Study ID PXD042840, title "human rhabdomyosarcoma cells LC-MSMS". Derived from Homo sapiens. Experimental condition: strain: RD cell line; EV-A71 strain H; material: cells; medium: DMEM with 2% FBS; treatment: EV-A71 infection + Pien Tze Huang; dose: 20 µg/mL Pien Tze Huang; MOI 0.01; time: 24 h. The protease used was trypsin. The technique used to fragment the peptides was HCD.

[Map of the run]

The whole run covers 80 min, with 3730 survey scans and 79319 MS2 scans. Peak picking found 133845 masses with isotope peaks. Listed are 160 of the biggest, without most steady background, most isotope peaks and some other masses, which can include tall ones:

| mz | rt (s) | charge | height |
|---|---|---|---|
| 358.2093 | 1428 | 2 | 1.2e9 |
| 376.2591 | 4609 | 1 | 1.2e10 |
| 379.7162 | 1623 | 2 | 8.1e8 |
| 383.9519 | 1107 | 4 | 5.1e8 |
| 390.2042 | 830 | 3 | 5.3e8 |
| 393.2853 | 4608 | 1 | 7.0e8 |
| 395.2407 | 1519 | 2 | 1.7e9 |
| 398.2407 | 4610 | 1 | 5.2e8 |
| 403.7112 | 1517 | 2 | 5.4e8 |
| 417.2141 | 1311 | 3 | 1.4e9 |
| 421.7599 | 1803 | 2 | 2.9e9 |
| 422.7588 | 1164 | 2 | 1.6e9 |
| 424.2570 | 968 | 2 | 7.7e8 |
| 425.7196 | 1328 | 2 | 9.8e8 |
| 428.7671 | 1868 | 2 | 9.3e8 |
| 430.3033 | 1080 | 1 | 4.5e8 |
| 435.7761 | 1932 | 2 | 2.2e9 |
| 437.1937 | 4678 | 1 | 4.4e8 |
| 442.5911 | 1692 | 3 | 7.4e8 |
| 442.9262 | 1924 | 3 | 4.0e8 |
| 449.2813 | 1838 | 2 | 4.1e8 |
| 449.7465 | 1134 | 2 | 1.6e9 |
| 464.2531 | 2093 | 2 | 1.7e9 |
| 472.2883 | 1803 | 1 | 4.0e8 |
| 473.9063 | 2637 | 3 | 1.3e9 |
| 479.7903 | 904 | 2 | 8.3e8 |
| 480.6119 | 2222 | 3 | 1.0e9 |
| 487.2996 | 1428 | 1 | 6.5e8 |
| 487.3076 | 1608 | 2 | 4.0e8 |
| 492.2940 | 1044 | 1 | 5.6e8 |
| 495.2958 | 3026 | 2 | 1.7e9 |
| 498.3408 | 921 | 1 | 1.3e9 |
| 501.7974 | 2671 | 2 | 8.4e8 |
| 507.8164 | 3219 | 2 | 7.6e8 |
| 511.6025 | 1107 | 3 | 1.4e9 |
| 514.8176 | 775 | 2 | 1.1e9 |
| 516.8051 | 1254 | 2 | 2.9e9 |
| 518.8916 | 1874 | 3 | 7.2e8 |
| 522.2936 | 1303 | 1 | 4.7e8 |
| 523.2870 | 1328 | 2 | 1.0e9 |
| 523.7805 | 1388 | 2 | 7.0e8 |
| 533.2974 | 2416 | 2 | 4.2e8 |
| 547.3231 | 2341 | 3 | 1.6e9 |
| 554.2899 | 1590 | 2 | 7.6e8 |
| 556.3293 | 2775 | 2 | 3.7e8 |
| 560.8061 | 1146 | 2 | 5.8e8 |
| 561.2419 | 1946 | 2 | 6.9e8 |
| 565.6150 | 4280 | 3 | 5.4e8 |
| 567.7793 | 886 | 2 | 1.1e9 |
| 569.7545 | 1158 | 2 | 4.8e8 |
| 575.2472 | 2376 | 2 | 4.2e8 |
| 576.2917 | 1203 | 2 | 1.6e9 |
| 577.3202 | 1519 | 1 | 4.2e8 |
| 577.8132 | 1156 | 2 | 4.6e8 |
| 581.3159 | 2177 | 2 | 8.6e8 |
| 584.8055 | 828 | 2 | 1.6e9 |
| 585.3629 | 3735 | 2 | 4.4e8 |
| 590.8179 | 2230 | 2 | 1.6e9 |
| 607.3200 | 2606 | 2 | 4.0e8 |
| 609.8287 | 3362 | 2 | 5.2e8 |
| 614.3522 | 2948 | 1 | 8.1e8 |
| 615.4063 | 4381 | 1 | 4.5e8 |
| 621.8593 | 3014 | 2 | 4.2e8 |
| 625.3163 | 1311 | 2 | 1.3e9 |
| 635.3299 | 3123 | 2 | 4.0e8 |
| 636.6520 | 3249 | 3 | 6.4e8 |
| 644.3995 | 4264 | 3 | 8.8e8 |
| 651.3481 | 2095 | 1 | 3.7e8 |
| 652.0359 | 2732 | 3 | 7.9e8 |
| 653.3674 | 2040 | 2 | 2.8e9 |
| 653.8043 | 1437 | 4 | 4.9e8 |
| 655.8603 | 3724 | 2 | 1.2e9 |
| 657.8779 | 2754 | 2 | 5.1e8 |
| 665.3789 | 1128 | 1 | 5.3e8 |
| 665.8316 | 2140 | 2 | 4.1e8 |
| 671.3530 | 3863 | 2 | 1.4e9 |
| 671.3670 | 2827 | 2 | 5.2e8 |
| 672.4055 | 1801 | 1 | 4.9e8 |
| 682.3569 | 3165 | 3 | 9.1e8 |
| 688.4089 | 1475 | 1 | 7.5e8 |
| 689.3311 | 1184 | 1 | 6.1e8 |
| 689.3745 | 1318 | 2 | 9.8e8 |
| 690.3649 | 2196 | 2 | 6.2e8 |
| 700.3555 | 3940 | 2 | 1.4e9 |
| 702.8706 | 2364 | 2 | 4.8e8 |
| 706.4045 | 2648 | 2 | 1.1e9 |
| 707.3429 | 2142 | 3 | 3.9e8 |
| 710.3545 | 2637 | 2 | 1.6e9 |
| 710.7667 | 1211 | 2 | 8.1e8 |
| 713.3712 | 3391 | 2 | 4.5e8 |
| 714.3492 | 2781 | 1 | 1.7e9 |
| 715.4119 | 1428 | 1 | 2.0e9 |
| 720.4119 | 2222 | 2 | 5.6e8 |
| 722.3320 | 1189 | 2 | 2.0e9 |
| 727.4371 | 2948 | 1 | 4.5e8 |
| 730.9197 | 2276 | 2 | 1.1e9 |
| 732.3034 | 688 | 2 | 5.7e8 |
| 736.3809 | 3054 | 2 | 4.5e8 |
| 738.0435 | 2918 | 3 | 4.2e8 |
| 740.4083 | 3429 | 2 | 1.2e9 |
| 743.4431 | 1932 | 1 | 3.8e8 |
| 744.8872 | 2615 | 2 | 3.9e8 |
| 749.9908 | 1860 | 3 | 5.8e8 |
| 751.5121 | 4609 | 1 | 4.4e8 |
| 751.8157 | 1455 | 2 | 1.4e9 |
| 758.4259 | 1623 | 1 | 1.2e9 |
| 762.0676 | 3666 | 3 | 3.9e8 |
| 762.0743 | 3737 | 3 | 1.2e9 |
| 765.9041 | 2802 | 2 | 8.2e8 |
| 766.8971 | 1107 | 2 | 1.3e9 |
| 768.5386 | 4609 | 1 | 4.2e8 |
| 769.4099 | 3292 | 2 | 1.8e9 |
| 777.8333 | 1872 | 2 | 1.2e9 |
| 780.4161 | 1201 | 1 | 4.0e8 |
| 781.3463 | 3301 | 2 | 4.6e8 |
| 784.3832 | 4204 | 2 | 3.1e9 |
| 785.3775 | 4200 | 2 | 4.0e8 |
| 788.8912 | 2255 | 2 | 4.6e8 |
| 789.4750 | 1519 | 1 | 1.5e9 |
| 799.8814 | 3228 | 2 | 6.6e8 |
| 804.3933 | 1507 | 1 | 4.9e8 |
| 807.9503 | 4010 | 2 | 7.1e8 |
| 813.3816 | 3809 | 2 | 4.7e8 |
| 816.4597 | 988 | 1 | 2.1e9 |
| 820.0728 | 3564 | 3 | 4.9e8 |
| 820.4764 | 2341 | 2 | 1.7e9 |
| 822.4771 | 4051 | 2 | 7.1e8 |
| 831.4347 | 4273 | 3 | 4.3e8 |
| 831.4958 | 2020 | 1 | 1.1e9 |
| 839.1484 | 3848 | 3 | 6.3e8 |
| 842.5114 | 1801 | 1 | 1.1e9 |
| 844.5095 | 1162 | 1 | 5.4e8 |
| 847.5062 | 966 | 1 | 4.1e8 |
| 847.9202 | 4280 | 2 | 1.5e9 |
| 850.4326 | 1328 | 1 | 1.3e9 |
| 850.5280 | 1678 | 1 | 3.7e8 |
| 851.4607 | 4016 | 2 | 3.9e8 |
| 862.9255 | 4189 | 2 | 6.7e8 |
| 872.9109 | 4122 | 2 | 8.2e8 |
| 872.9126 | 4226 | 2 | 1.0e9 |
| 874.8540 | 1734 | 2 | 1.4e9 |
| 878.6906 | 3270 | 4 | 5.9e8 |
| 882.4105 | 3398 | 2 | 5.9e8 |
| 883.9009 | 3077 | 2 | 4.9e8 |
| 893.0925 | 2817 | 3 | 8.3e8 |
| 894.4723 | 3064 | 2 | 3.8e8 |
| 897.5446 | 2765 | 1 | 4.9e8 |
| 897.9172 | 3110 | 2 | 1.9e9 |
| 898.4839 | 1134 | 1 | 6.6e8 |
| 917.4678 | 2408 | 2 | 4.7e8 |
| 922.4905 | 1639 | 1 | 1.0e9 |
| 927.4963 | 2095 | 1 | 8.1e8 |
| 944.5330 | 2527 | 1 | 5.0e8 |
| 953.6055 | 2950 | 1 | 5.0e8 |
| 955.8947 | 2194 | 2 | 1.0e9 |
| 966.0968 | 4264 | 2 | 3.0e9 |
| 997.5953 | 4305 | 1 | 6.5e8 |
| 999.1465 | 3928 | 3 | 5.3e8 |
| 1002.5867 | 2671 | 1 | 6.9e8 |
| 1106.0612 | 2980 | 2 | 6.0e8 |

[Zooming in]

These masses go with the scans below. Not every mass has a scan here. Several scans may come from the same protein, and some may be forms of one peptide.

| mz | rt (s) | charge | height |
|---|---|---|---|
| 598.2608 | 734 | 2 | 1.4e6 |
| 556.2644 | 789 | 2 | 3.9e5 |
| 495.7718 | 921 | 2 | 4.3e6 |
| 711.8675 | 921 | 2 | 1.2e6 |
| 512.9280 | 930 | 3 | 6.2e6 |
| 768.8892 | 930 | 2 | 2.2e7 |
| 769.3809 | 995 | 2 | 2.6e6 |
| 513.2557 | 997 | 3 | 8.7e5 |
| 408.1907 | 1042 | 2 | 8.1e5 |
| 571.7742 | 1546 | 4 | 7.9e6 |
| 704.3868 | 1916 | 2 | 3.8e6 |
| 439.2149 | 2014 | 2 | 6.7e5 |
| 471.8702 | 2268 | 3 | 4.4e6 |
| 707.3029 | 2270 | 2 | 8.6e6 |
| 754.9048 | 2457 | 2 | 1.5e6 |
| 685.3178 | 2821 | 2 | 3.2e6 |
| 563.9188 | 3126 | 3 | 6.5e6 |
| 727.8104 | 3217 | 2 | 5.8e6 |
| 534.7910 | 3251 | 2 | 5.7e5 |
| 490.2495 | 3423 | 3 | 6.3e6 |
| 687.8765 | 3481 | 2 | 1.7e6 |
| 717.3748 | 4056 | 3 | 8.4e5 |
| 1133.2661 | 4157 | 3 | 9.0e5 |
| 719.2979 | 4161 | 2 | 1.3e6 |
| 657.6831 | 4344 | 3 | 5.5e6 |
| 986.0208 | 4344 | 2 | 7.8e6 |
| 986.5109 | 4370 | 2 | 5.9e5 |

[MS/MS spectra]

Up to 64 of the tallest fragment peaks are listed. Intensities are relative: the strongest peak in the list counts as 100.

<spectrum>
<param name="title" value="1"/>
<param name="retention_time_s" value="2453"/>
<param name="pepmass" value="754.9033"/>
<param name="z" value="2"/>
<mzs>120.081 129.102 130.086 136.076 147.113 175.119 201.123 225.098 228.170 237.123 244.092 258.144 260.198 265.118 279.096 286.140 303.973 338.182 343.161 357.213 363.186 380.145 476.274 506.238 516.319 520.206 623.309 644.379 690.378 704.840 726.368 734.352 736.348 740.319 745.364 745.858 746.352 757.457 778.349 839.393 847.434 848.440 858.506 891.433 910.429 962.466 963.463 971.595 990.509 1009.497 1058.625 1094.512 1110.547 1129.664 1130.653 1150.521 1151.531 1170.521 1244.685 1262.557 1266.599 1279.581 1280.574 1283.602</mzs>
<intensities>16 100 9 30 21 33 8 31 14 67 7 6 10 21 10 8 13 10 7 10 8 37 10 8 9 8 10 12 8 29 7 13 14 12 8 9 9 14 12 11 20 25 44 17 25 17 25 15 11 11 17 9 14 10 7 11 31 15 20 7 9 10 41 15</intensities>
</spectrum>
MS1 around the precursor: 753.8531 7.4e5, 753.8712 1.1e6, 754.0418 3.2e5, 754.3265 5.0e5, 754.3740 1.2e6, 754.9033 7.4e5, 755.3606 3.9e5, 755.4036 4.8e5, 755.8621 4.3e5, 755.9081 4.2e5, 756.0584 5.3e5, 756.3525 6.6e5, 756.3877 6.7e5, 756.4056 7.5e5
Call: TYN[Deamidated]ASITLQQQLK
Est. probability: 99%
From: DNA topoisomerase 1 (TOP1, P11387)
Annotation:
y1-H2O: 129.102
a2: 237.123
y7: 858.506
b3: 380.145
imm(Y): 136.076
y1: 147.113
b2: 265.118
y11: 1244.685
b8-H2O: 847.434
y9: 1058.625
y8: 971.595
y6: 757.457
y5: 644.379
y10: 1129.664
y2: 260.198
y1-NH3: 130.086
y4: 516.319
b5-H2O: 520.206

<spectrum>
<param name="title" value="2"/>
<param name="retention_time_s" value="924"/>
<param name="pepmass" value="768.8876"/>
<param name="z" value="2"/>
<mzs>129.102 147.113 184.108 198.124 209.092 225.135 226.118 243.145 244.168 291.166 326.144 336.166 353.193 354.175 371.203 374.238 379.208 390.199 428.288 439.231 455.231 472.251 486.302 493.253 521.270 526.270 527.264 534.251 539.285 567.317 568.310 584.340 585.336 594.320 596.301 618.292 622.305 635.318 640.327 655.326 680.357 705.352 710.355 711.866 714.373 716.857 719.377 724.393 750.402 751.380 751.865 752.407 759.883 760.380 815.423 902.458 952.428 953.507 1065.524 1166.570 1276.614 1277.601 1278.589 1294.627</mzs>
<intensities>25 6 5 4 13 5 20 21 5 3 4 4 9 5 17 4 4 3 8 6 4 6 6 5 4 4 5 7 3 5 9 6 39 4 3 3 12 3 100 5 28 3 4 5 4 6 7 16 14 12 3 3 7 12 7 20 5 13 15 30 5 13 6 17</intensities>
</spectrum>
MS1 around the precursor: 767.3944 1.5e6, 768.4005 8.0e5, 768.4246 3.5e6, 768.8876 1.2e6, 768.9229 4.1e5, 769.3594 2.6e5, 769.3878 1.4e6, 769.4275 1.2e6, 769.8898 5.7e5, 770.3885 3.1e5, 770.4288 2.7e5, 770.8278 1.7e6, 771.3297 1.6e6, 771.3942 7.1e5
Call: NKQTYSTEPNNLK
Est. probability: 99%
From: Large ribosomal subunit protein eL28 (RPL28, P46779)
Annotation:
y5: 585.336
y10: 1166.570
y1-H2O: 129.102
b2: 243.145
b2-NH3: 226.118
y8: 902.458
y11: 1294.627
b3: 371.203
y9: 1065.524
p-NH3++: 760.380
b3-H2O: 353.193
y5-NH3: 568.310
p-H2O++: 759.883
y7: 815.423
b4: 472.251
y1: 147.113
PNNL internal: 439.231
y12++: 711.866
b3-NH3: 354.175
b2-H2O: 225.135
b8: 952.428
y11-H2O: 1276.614
y6: 714.373
KQTY internal: 521.270
PNN internal: 326.144
y3: 374.238
b4-NH3: 455.231
b5: 635.318
b5-NH3: 618.292

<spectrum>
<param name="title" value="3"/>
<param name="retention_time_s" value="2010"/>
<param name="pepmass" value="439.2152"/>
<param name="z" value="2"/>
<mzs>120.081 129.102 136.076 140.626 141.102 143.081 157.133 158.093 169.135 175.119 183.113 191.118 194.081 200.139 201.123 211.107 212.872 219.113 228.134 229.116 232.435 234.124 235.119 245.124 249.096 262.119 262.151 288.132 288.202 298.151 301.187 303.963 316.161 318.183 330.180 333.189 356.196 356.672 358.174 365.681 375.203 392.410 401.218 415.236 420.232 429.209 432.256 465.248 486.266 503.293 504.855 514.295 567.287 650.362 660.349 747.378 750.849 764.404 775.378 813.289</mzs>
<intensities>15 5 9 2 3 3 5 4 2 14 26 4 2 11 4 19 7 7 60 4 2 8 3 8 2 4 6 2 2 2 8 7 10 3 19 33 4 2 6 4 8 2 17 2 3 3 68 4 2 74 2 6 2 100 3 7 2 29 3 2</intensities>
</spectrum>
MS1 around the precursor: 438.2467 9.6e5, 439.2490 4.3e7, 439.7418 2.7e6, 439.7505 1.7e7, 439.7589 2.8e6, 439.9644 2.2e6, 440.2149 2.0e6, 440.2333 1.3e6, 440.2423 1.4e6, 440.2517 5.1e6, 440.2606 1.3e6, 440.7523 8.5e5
Call: no reliable match
Part of the spectrum fits: LNFAVASR, 2+, precursor 439.25. Ions: y1 175.119, b2 228.134, y2 262.151, y3 333.189, b3 375.203, y4 432.256, y5 503.293, y6 650.362, y7 764.404

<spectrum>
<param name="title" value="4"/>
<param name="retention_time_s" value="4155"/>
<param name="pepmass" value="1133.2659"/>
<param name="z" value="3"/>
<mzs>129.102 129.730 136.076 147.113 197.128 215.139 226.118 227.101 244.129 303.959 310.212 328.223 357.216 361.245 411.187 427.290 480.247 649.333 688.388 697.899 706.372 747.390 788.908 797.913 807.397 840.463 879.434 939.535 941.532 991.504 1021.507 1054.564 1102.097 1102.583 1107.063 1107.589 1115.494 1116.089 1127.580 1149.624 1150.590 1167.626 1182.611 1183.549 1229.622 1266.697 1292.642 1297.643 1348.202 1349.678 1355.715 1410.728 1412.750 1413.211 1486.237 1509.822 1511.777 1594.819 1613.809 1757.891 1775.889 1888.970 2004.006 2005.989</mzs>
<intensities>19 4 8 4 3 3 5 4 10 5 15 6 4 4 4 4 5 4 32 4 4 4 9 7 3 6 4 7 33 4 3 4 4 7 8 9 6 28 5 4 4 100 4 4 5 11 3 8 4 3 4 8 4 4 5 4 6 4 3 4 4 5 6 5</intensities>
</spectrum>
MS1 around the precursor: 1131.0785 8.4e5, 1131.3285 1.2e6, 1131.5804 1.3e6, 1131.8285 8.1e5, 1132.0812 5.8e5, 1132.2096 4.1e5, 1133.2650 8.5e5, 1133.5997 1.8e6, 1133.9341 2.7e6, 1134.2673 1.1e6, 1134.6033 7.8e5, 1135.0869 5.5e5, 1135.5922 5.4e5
Call: LTLVFEHVDQDLTTYLDKVPEPGVPTETIK
Est. probability: 99%
From: Cyclin-dependent kinase 6 (CDK6, Q00534)
Annotation:
y11: 1167.626
y9: 941.532
y6: 688.388
b19++: 1116.089
y1-H2O: 129.102
b3-H2O: 310.212
y12: 1266.697
DK internal: 244.129
b12: 1410.728
b11: 1297.643
imm(Y): 136.076
b14-H2O++: 797.913
b8: 939.535
b7: 840.463
b13: 1511.777
b3: 328.223
b17: 2004.006
p-NH3+++: 1127.580
b16: 1888.970
PEPGV internal: 480.247
y14: 1509.822
y24++: 1348.202
y1: 147.113
b15: 1775.889
y3: 361.245
y13++: 697.899
b15-H2O++: 879.434
y11-H2O: 1149.624
b4: 427.290
b9: 1054.564
b13-H2O++: 747.390
y11-NH3: 1150.590
b24++: 1355.715
PE internal: 227.101
b11++: 649.333
b10: 1182.611
b14-H2O: 1594.819
LDK internal: 357.216
b15-H2O: 1757.891
b2: 215.139
b2-H2O: 197.128

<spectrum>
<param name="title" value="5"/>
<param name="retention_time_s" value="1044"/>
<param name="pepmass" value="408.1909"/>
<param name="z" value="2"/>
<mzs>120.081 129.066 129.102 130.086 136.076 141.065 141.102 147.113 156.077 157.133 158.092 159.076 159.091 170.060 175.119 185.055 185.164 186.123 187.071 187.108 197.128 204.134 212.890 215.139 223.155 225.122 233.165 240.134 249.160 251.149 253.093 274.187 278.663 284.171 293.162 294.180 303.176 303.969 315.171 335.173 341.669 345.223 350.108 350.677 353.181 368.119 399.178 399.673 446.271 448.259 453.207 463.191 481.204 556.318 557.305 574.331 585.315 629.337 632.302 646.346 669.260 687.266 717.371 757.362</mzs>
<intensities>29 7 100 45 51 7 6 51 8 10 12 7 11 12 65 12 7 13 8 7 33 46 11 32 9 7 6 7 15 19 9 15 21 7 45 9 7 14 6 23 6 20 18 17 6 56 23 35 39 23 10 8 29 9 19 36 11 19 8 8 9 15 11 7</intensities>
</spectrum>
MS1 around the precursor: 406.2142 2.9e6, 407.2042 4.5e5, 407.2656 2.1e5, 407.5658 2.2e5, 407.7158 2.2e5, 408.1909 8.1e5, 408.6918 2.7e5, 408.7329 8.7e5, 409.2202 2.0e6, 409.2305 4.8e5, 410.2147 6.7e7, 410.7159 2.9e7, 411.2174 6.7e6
Call: DDHLMGK
Est. probability: 99%
From: Luc7-like protein 3 (LUC7L3, O95232)
Annotation:
y1-H2O: 129.102
b3: 368.119
y1: 147.113
y2: 204.134
y5++: 293.162
y1-NH3: 130.086
p-NH3++: 399.673
b4: 481.204
y4: 448.259
p-H2O++: 399.178
y3: 335.173
b3-H2O: 350.108
y6++: 350.677
y2-H2O: 186.123
y5: 585.315
a4: 453.207
b6: 669.260
b4-H2O: 463.191
y2-NH3: 187.108
y6-H2O++: 341.669

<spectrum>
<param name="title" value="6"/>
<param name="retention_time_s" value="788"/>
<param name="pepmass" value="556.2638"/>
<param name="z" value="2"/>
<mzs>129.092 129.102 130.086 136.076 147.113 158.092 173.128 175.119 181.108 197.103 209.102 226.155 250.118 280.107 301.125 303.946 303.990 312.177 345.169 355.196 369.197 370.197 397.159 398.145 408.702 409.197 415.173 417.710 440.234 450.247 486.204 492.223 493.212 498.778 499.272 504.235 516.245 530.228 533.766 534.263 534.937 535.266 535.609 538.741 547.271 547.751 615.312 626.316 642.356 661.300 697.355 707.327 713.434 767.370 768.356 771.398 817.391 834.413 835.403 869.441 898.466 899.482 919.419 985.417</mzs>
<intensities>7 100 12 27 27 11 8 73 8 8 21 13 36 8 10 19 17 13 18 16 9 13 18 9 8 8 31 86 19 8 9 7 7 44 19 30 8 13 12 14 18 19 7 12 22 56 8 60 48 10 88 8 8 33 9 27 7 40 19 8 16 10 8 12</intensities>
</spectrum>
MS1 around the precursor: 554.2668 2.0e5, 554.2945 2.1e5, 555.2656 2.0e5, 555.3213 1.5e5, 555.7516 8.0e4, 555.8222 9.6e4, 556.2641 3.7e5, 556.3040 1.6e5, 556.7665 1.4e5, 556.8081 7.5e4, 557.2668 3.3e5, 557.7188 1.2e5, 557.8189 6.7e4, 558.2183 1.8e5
Call: NYHAWQHR
Est. probability: 99%
From: Protein farnesyltransferase/geranylgeranyltransferase type-1 subunit alpha (FNTA, P49354)
Annotation:
y5: 697.355
y6++: 417.710
y1: 175.119
y4: 626.316
p-NH3++: 547.751
y6: 834.413
a2: 250.118
b3: 415.173
imm(Y): 136.076
HA internal: 209.102
y3: 440.234
b3-H2O: 397.159
y2: 312.177
y1-NH3: 158.092
b4: 486.204
b3-NH3: 398.145
HA-CO internal: 181.108
y6-NH3++: 409.197
y6-NH3: 817.391

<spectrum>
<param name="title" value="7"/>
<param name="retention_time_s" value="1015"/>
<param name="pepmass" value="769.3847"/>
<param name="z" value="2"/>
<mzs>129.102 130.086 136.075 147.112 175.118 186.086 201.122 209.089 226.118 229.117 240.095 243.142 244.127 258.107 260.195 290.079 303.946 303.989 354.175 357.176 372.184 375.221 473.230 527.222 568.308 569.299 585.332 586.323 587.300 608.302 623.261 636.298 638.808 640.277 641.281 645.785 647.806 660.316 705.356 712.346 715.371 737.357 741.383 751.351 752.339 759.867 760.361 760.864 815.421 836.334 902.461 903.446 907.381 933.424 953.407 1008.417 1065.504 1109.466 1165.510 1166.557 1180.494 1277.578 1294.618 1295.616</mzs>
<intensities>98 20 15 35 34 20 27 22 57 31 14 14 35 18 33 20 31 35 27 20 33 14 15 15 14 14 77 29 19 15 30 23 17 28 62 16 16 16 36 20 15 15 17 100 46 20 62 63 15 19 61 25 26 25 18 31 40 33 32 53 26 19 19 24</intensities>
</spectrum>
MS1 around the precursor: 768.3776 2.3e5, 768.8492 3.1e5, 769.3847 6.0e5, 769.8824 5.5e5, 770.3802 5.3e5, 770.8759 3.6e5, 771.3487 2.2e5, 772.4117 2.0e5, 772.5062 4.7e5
Compared with scan 2, this peptide measures about 0.99 Da heavier. Shared peaks include that scan's y1, y5, y7, y8, y9, y10 and y11. Shifted by that mass: that scan's b5 to 636.298, b8 to 953.407.
Call: N[Deamidated]KQTYSTEPNNLK
Est. probability: 98%
From: Large ribosomal subunit protein eL28 (RPL28, P46779)
Annotation:
y1-H2O: 129.102
y5: 585.332
p-NH3++: 760.864
p-H2O++: 760.361
y8: 902.461
b2-H2O: 226.118
y10: 1166.557
y9: 1065.504
b2: 244.127
y1: 147.112
y2: 260.195
b3: 372.184
b3-H2O: 354.175
y11 M+1: 1295.616
b5: 636.298
y1-NH3: 130.086
y11: 1294.618
y11-NH3: 1277.578
b8: 953.407
y11-H2O++: 638.808
y11++: 647.806
a5: 608.302
y7: 815.421
imm(Y): 136.075
b4: 473.230
y5-NH3: 568.308

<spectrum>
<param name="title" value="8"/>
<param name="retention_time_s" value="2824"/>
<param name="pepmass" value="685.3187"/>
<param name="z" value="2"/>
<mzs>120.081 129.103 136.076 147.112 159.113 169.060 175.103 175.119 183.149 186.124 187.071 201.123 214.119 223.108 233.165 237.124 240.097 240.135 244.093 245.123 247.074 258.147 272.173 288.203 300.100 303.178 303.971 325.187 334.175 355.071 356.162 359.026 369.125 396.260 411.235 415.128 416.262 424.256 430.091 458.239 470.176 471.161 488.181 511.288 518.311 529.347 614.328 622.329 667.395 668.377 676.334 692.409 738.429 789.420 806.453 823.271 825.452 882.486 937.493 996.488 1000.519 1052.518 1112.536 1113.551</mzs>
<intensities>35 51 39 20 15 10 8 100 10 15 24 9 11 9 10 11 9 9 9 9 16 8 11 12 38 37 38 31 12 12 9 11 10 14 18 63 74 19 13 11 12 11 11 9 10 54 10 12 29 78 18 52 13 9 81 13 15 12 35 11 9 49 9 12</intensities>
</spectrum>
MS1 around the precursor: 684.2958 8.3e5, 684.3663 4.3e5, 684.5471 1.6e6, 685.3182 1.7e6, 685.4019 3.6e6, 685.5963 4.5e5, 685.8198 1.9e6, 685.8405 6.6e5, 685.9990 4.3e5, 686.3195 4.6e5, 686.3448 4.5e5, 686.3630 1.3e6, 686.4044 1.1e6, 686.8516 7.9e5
Call: EGMDMNYIIQR
Est. probability: 99%
From: SAP30-binding protein (SAP30BP, Q9UHR5)
Annotation:
y1: 175.119
y6: 806.453
y3: 416.262
b4-H2O: 415.128
y4: 529.347
y5: 692.409
y8: 1052.518
imm(Y): 136.076
b3-H2O: 300.100
y2: 303.178
y7: 937.493
b2: 187.071
MD internal: 247.074
b7-H2O: 823.271
b2-H2O: 169.060
y6-NH3: 789.420

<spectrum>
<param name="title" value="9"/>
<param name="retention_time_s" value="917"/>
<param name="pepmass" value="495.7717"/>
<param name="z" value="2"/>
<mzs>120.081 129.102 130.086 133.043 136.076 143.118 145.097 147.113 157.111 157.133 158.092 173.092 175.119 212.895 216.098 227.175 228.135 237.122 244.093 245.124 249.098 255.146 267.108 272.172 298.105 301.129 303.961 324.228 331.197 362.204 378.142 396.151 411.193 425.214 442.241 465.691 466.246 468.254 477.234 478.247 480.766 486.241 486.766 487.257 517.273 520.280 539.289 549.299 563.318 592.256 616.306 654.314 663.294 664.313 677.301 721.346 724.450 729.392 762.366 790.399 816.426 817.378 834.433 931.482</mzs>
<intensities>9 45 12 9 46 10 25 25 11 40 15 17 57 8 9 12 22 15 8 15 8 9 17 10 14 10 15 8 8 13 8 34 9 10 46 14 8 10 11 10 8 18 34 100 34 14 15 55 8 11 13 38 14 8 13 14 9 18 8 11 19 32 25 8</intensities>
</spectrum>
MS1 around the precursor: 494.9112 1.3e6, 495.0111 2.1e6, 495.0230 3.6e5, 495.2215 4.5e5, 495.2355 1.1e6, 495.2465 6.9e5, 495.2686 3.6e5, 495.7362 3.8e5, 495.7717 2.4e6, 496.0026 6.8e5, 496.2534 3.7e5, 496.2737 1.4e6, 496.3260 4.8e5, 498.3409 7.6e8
Call: RLGDSSLSR
Est. probability: 99%
From: Eukaryotic translation initiation factor 3 subunit A (EIF3A, Q14152)
Annotation:
p-NH3++: 487.257
y1: 175.119
y5: 549.299
b4: 442.241
p-H2O++: 486.766
y8: 834.433
b8: 816.426
b7: 729.392
y2-NH3: 245.124
y1-NH3: 158.092
y7: 721.346
b6: 616.306
b4-NH3: 425.214

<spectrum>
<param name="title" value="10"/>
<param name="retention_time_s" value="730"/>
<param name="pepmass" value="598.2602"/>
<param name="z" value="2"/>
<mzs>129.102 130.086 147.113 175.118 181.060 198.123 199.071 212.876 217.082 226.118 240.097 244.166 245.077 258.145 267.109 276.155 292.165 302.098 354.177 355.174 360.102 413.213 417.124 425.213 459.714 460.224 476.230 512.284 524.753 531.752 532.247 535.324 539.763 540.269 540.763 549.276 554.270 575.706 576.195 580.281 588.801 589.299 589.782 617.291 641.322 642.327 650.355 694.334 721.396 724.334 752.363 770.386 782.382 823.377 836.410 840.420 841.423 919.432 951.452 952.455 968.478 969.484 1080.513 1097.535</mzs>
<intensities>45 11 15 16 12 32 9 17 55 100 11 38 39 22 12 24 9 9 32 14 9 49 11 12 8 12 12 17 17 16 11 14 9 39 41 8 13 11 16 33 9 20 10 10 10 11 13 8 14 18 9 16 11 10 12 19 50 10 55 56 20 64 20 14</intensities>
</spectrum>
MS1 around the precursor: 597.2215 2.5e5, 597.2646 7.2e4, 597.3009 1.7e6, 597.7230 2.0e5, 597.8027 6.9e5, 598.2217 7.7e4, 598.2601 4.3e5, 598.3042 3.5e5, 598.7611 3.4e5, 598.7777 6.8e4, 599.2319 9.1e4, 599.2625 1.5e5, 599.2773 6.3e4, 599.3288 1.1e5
Call: DEDDADYKPK
Est. probability: 99%
From: DNA topoisomerase 1 (TOP1, P11387)
Annotation:
y8 M+1: 952.455
a2: 217.082
y8: 951.452
y1-H2O: 129.102
b2: 245.077
y2: 244.166
y1: 147.113
y4: 535.324
y6: 721.396
y5: 650.355
y8++: 476.230
y7: 836.410
y1-NH3: 130.086
DDAD internal: 417.124
DDA internal: 302.098
b3: 360.102

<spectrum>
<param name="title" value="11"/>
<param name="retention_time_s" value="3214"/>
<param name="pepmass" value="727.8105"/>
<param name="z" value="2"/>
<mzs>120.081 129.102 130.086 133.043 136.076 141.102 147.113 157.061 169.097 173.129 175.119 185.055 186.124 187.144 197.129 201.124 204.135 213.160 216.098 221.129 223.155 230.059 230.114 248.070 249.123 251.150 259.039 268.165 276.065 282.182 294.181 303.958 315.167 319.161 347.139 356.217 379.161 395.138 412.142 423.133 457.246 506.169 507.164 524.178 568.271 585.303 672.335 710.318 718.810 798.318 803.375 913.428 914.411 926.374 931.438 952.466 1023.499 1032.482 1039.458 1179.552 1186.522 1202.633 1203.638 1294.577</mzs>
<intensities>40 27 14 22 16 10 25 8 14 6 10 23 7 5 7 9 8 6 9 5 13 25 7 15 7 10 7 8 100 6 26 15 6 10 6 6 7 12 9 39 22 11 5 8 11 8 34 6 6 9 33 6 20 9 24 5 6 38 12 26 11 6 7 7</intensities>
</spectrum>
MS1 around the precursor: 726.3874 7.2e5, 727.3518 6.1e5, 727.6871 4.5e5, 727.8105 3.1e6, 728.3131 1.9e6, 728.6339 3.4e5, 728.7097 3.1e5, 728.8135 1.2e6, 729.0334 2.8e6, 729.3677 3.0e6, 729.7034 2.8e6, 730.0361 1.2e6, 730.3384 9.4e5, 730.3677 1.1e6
Call: C[Carbamidomethyl]DFTQMSQYFK
Est. probability: 99%
From: DNA topoisomerase 1 (TOP1, P11387)
Annotation:
b2: 276.065
imm(F): 120.081
b3: 423.133
y8: 1032.482
y5: 672.335
y6: 803.375
y1-H2O: 129.102
y9: 1179.552
y2: 294.181
y1: 147.113
y7: 931.438
a1: 133.043
y3: 457.246
y7-NH3: 914.411
imm(Y): 136.076
a2: 248.070
y1-NH3: 130.086
a3: 395.138
b4-H2O: 506.169
y4-NH3: 568.271
SQ internal: 216.098
b4: 524.178
y4: 585.303
y10: 1294.577
SQY internal: 379.161
TQ internal: 230.114
FT internal: 249.123
QMS internal: 347.139
y7-H2O: 913.428
FT-CO internal: 221.129

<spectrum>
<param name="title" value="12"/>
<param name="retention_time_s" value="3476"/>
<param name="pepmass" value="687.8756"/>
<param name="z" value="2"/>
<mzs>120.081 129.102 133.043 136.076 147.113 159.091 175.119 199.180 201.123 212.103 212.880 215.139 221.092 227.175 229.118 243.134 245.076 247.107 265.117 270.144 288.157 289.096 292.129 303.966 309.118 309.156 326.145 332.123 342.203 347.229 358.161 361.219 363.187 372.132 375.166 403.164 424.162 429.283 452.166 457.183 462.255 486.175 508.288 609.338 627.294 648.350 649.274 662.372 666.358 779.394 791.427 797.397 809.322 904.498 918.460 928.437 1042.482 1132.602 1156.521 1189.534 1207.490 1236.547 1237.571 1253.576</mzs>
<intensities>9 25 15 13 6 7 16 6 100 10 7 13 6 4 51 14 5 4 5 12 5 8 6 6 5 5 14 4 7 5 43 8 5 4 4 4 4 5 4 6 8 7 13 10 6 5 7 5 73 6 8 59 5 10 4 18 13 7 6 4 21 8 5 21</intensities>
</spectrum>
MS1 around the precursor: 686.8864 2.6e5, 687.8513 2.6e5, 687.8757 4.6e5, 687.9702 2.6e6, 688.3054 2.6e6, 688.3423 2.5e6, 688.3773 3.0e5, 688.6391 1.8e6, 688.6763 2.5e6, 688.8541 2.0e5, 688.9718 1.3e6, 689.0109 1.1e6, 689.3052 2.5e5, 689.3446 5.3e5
Call: LEDILESIN[Deamidated]SIK
Est. probability: 90%
From: Transmembrane emp24 domain-containing protein 5 (TMED5, Q9Y3A6)
Annotation:
b3: 358.161
y1-H2O: 129.102
b2: 243.134
a2: 215.139
y8: 904.498
y4: 462.255
y10: 1132.602
y1: 147.113
y3: 347.229
y6: 662.372

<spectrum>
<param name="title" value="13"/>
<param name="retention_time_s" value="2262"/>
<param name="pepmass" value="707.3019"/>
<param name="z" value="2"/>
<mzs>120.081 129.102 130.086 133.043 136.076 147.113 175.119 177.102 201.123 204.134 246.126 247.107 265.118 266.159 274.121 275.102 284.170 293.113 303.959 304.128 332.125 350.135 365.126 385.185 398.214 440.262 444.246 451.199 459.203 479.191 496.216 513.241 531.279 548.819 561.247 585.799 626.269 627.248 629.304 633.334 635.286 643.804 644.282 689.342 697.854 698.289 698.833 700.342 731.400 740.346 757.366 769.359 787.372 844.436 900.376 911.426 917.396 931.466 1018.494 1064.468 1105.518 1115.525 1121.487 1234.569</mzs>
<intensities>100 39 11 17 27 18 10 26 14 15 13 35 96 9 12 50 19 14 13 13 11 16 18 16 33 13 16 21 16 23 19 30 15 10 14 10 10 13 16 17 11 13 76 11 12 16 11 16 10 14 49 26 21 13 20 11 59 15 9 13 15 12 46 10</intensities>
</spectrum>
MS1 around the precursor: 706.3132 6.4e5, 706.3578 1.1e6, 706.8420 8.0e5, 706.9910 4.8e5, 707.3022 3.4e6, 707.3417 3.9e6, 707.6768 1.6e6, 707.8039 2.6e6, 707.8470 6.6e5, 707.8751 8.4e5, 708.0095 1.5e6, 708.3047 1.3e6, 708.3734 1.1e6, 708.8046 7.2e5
Call: EYGFC[Carbamidomethyl]IMDNHK
Est. probability: 99%
From: DNA topoisomerase 1 (TOP1, P11387)
Annotation:
imm(F): 120.081
a2: 265.118
y5: 644.282
y7: 917.396
b2-H2O: 275.102
y6: 757.366
y9: 1121.487
y1-H2O: 129.102
y3: 398.214
y4: 513.241
imm(Y): 136.076
b4-H2O: 479.191
y7-NH3: 900.376
y4-NH3: 496.216
y2: 284.170
y1: 147.113
GFC[Carbamidomethyl] internal: 365.126
imm(C(cam)): 133.043
b3: 350.135
y7++: 459.203
p-H2O++: 698.289
b2: 293.113
y9++: 561.247
y6-NH3: 740.346
C[Carbamidomethyl]I-CO internal: 246.126
y8: 1064.468
C[Carbamidomethyl]I internal: 274.121
y1-NH3: 130.086
b3-H2O: 332.125
y5-H2O: 626.269
y2-H2O: 266.159
Further peaks fit a co-eluting peptide: HTFSGVASVESSSGEAFHVGK, 3+, precursor 707.34. Ions: y2 204.134, y4 440.262, b6 629.304, b7 700.342, b8 787.372, y8 844.436, y9 931.466, y10 1018.494, y12 1234.569

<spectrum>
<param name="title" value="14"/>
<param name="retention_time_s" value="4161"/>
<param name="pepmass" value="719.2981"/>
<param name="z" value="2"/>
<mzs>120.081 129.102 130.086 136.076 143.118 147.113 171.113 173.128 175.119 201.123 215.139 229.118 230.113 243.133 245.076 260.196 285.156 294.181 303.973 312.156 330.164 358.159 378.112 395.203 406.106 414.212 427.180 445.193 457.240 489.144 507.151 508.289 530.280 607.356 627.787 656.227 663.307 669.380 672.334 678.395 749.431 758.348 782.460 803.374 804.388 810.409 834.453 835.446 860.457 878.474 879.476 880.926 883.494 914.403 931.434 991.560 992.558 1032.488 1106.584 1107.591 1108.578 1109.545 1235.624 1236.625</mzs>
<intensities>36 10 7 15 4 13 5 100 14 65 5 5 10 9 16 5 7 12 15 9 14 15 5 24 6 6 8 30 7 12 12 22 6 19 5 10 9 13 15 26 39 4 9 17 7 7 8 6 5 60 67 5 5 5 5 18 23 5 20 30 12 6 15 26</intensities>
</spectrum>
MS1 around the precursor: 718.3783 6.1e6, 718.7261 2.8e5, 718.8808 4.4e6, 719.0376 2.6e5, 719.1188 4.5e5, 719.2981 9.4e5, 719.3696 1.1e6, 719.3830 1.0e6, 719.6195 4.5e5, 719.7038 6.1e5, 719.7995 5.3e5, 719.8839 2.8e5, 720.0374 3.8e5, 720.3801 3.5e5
Against scan 11, the neutral mass is about 17.02 Da lighter. Recurring here: that scan's y1, y2, y3, y5, y6, y7 and y8. Moved by the same mass: scan 11's b3 to 406.106, b4 to 507.151.
Call: C[Pyro-carbamidomethyl]DFTQMSQYFK
Est. probability: 70%
From: DNA topoisomerase 1 (TOP1, P11387), if the peptide is right
Annotation:
imm(F): 120.081
y6: 803.374
imm(Y): 136.076
y5: 672.334
y1: 147.113
b4-H2O: 489.144
b4: 507.151
y2: 294.181
y1-H2O: 129.102
y1-NH3: 130.086
y3: 457.240
b3: 406.106
y7: 931.434
y7-NH3: 914.403
a3: 378.112
y8: 1032.488

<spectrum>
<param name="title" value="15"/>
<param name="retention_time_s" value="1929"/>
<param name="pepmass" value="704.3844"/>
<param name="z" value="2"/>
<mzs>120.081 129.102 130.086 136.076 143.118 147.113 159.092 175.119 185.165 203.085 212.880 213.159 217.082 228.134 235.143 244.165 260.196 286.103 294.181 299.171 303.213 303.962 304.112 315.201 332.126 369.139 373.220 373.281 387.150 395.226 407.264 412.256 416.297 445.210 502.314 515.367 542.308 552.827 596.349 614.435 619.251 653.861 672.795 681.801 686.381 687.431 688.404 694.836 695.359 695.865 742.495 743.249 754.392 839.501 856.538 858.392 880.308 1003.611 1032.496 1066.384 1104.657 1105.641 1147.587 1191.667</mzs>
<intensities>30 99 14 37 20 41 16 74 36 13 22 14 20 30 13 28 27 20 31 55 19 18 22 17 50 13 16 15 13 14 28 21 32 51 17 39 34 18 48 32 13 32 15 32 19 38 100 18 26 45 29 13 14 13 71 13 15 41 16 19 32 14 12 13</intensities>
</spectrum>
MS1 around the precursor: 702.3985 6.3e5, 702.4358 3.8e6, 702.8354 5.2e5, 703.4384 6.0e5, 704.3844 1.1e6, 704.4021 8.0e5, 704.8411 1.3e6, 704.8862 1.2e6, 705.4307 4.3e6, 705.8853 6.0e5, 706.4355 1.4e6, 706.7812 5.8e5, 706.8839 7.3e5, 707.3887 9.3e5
Call: TN[Deamidated]STFNQVVLKR
Est. probability: 99%
From: Large ribosomal subunit protein eL18 (RPL18, Q07020)
Annotation:
y1: 175.119
y7: 856.538
y10++: 596.349
p-NH3++: 695.865
y8: 1003.611
y4: 515.367
y5: 614.435
y3: 416.297
y9: 1104.657
y11++: 653.861
imm(F): 120.081
y6: 742.495
b3: 304.112
b2: 217.082
b3-H2O: 286.103
y2: 303.213
y9++: 552.827
y8++: 502.314
y7-NH3: 839.501
y10: 1191.667
b4-H2O: 387.150

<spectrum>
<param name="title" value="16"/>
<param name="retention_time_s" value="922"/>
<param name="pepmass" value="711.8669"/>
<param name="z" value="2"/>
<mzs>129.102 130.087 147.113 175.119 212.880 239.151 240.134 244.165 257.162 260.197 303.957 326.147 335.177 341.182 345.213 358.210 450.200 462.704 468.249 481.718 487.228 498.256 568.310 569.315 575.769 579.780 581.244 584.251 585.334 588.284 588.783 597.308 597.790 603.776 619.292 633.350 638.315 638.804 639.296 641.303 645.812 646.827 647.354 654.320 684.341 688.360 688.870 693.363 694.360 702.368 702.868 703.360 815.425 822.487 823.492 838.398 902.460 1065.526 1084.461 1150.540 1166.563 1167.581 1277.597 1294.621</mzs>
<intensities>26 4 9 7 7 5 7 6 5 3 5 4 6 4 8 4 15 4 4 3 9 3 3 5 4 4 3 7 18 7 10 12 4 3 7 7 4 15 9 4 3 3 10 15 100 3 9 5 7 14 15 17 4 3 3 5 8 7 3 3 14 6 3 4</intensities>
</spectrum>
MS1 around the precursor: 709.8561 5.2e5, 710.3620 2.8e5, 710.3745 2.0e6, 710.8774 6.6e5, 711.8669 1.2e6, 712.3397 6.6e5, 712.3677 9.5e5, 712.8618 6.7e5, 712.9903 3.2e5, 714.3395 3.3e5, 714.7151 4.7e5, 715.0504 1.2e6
Against scan 2, this peptide measures about 114.04 Da lighter. The peaks in common include scan 2's y1, y5, y7, y8, y9, y10 and y11. Moved by the same mass: that scan's b3 to 257.162 (b2 here), b4 to 358.210 (b3 here), b8 to 838.398 (b7 here), y3 to 260.197 (y2 here).
Call: KQTYSTEPNNLK
Est. probability: 99%
From: Large ribosomal subunit protein eL28 (RPL28, P46779)
Annotation:
y1-H2O: 129.102
y5: 585.334
p-NH3++: 703.360
b11++: 638.804
p-H2O++: 702.868
y10: 1166.563
y1: 147.113
y11-NH3++: 639.296
y8: 902.460
b2-NH3: 240.134
y9: 1065.526
b2-H2O: 239.151
b7: 838.398
b2: 257.162
y11: 1294.621
b3-NH3: 341.182
y7: 815.425
y1-NH3: 130.087
PNN internal: 326.147
b3: 358.210
y5-NH3: 568.310
y11-NH3: 1277.597
y2: 260.197

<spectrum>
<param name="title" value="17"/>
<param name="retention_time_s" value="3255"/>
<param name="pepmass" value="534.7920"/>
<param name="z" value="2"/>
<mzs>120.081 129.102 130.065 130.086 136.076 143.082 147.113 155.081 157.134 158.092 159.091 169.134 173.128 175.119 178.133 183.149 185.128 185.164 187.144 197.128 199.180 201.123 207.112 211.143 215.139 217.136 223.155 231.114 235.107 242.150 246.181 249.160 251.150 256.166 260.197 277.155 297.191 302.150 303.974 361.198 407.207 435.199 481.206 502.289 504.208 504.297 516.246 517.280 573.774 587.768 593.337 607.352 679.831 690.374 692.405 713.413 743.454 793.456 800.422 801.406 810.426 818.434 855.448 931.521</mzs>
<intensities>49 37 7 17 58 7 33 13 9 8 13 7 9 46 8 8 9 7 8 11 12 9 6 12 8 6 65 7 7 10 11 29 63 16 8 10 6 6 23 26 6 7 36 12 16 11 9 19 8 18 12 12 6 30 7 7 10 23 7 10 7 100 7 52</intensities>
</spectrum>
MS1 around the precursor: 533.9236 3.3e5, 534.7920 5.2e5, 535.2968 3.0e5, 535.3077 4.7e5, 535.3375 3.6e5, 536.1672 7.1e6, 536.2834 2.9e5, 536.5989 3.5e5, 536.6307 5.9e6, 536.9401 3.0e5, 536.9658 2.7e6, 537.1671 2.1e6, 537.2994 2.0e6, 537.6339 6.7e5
Call: HLQWMVVR
Est. probability: 99%
From: Large ribosomal subunit protein eL28 (RPL28, P46779)
Annotation:
y6: 818.434
a2: 223.155
b2: 251.150
y7: 931.521
y1: 175.119
y5: 690.374
b3-H2O: 361.198
imm(W): 159.091
y4: 504.297
y6-NH3: 801.406
y1-NH3: 158.092

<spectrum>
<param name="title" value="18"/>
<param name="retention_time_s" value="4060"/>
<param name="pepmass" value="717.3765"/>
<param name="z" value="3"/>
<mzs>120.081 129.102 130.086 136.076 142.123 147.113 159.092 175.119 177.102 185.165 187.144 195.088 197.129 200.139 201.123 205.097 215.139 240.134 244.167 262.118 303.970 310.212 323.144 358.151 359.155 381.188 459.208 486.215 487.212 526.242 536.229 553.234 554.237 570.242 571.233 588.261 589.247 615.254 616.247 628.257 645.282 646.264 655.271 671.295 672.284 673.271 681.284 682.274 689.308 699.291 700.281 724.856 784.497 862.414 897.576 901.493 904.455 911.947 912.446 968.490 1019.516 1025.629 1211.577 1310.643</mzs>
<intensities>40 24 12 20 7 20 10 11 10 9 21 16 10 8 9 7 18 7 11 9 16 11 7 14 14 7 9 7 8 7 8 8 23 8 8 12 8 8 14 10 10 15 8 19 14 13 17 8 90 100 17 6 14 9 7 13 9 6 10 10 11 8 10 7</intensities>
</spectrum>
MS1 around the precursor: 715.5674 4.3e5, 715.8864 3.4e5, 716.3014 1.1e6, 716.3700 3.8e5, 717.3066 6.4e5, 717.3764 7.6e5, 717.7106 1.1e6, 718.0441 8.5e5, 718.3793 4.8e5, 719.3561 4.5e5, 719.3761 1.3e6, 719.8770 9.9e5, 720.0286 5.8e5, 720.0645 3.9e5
Call: LTLVFEHVDQDLTTYLDK
Est. probability: 90%
From: Cyclin-dependent kinase 6 (CDK6, Q00534)
Annotation:
imm(F): 120.081
y1-H2O: 129.102
a2: 187.144
y1: 147.113
imm(Y): 136.076
b2: 215.139
y1-NH3: 130.086
b3-H2O: 310.212
b2-H2O: 197.129
y8: 968.490
y15++ M+1: 912.446
y10: 1211.577
y14++: 862.414
y11: 1310.643
y15++: 911.947

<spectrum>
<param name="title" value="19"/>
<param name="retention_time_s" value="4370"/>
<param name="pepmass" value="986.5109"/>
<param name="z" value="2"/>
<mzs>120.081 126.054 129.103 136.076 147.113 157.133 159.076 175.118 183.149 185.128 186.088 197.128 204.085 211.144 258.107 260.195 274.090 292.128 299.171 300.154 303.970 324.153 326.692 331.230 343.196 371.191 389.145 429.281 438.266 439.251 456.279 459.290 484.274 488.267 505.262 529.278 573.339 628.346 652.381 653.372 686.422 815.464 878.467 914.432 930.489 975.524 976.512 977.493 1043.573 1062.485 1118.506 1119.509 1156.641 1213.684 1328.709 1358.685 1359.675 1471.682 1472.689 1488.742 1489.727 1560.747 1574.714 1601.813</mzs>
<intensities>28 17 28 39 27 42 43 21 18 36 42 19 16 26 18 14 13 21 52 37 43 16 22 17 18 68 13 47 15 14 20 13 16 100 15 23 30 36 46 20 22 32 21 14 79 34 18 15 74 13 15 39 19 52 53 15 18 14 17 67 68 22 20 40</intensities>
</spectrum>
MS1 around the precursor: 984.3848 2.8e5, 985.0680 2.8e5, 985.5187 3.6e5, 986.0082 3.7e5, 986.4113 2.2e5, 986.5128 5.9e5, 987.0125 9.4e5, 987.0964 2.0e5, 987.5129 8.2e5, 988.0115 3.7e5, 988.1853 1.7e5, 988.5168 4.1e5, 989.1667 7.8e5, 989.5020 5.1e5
Call: ALN[Deamidated]ALC[Carbamidomethyl]DGLIDELNQALK
Est. probability: 95%
From: Enoyl-CoA hydratase, mitochondrial (ECHS1, P30084)
Annotation:
y8: 930.489
y9: 1043.573
b4: 371.191
y13: 1488.742
y12: 1328.709
y11: 1213.684
a2: 157.133
y14: 1601.813
b3: 300.154
b2: 185.128
y7: 815.464
y5: 573.339
y1-H2O: 129.103
y1: 147.113
y6: 686.422
a5: 456.279
y10: 1156.641
a4: 343.196
y13-NH3 M+1: 1472.689
y3: 331.230
b5: 484.274
p-H2O++: 977.493
y2: 260.195
y13-NH3: 1471.682
y4: 459.290

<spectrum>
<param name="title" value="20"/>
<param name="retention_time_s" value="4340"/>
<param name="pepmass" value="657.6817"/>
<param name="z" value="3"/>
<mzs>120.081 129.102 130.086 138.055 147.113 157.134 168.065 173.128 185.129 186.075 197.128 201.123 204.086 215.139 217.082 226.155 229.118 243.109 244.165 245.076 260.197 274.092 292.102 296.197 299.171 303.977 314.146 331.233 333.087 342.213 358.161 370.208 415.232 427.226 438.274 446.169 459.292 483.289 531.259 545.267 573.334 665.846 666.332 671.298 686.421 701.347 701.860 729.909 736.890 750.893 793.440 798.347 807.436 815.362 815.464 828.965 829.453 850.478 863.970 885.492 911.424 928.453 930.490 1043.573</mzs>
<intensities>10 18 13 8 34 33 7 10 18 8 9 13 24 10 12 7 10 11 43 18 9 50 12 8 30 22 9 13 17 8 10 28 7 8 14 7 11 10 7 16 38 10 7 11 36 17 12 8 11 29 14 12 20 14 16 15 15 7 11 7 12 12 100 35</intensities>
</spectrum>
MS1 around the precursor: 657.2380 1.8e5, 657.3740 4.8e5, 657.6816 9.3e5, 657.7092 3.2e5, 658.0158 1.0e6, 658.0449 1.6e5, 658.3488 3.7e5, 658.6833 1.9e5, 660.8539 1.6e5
Relative to scan 19, the neutral mass is about 0.98 Da lighter. The peaks in common include that scan's y2, y3, y4, y5, y6, y7, y8 and y9. Moved by the same mass: that scan's b3 to 299.171, b4 to 370.208, b5 to 483.289.
Call: ALNALC[Carbamidomethyl]DGLIDELNQALK
Est. probability: 99%
From: Enoyl-CoA hydratase, mitochondrial (ECHS1, P30084)
Annotation:
y8: 930.490
y5: 573.334
y6: 686.421
y9: 1043.573
y1: 147.113
a2: 157.134
b3: 299.171
b4: 370.208
b2: 185.129
DE internal: 245.076
y1-H2O: 129.102
C[Carbamidomethyl]DG internal: 333.087
y7: 815.464
b8: 815.362
y3: 331.233
ID-CO internal: 201.123
y1-NH3: 130.086
b8-NH3: 798.347
b9: 928.453
b9-NH3: 911.424
DE-CO internal: 217.082
NQ internal: 243.109
y4: 459.292
IDE internal: 358.161
ID internal: 229.118
b5: 483.289
y2: 260.197
NQA internal: 314.146
a4: 342.213
LC[Carbamidomethyl]DG internal: 446.169

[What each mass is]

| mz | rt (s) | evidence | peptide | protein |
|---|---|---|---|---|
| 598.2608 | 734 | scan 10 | DEDDADYKPK | TOP1 |
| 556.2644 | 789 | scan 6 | NYHAWQHR | FNTA |
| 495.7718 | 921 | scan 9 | RLGDSSLSR | EIF3A |
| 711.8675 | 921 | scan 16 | KQTYSTEPNNLK | RPL28 |
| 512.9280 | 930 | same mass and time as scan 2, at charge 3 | NKQTYSTEPNNLK | RPL28 |
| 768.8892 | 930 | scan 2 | NKQTYSTEPNNLK | RPL28 |
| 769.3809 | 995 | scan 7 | N[Deamidated]KQTYSTEPNNLK | RPL28 |
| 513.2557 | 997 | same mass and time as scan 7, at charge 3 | N[Deamidated]KQTYSTEPNNLK | RPL28 |
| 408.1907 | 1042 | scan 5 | DDHLMGK | LUC7L3 |
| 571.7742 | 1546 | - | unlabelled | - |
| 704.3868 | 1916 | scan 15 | TN[Deamidated]STFNQVVLKR | RPL18 |
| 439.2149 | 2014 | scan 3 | unlabelled | - |
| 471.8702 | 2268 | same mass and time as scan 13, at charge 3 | EYGFC[Carbamidomethyl]IMDNHK | TOP1 |
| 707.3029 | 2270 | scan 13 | EYGFC[Carbamidomethyl]IMDNHK | TOP1 |
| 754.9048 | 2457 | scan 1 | TYN[Deamidated]ASITLQQQLK | TOP1 |
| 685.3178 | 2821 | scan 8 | EGMDMNYIIQR | SAP30BP |
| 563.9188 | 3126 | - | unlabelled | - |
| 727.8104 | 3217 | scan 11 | C[Carbamidomethyl]DFTQMSQYFK | TOP1 |
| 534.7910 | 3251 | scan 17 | HLQWMVVR | RPL28 |
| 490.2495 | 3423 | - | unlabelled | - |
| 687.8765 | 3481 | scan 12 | LEDILESIN[Deamidated]SIK | TMED5 |
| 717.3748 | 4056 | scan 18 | LTLVFEHVDQDLTTYLDK | CDK6 |
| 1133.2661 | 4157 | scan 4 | LTLVFEHVDQDLTTYLDKVPEPGVPTETIK | CDK6 |
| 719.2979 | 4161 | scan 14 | C[Pyro-carbamidomethyl]DFTQMSQYFK (uncertain) | TOP1, if the peptide is right |
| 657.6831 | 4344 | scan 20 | ALNALC[Carbamidomethyl]DGLIDELNQALK | ECHS1 |
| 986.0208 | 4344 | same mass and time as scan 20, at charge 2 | ALNALC[Carbamidomethyl]DGLIDELNQALK | ECHS1 |
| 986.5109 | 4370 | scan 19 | ALN[Deamidated]ALC[Carbamidomethyl]DGLIDELNQALK | ECHS1 |

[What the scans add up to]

- Scans 1, 10, 11 and 13: 4 peptides of DNA topoisomerase 1 (TOP1, P11387). These scans cover residues 141-150, 300-310, 337-347 and 591-603 of its 765 residues. Scan 14 may belong here too.
- Scans 2, 7, 16 and 17: 3 peptides of Large ribosomal subunit protein eL28 (RPL28, P46779). These scans cover residues 4-11 and 21-33 of its 137 residues.
- Scans 4 and 18: 2 peptides of Cyclin-dependent kinase 6 (CDK6, Q00534). These scans cover residues 94-123 of its 326 residues.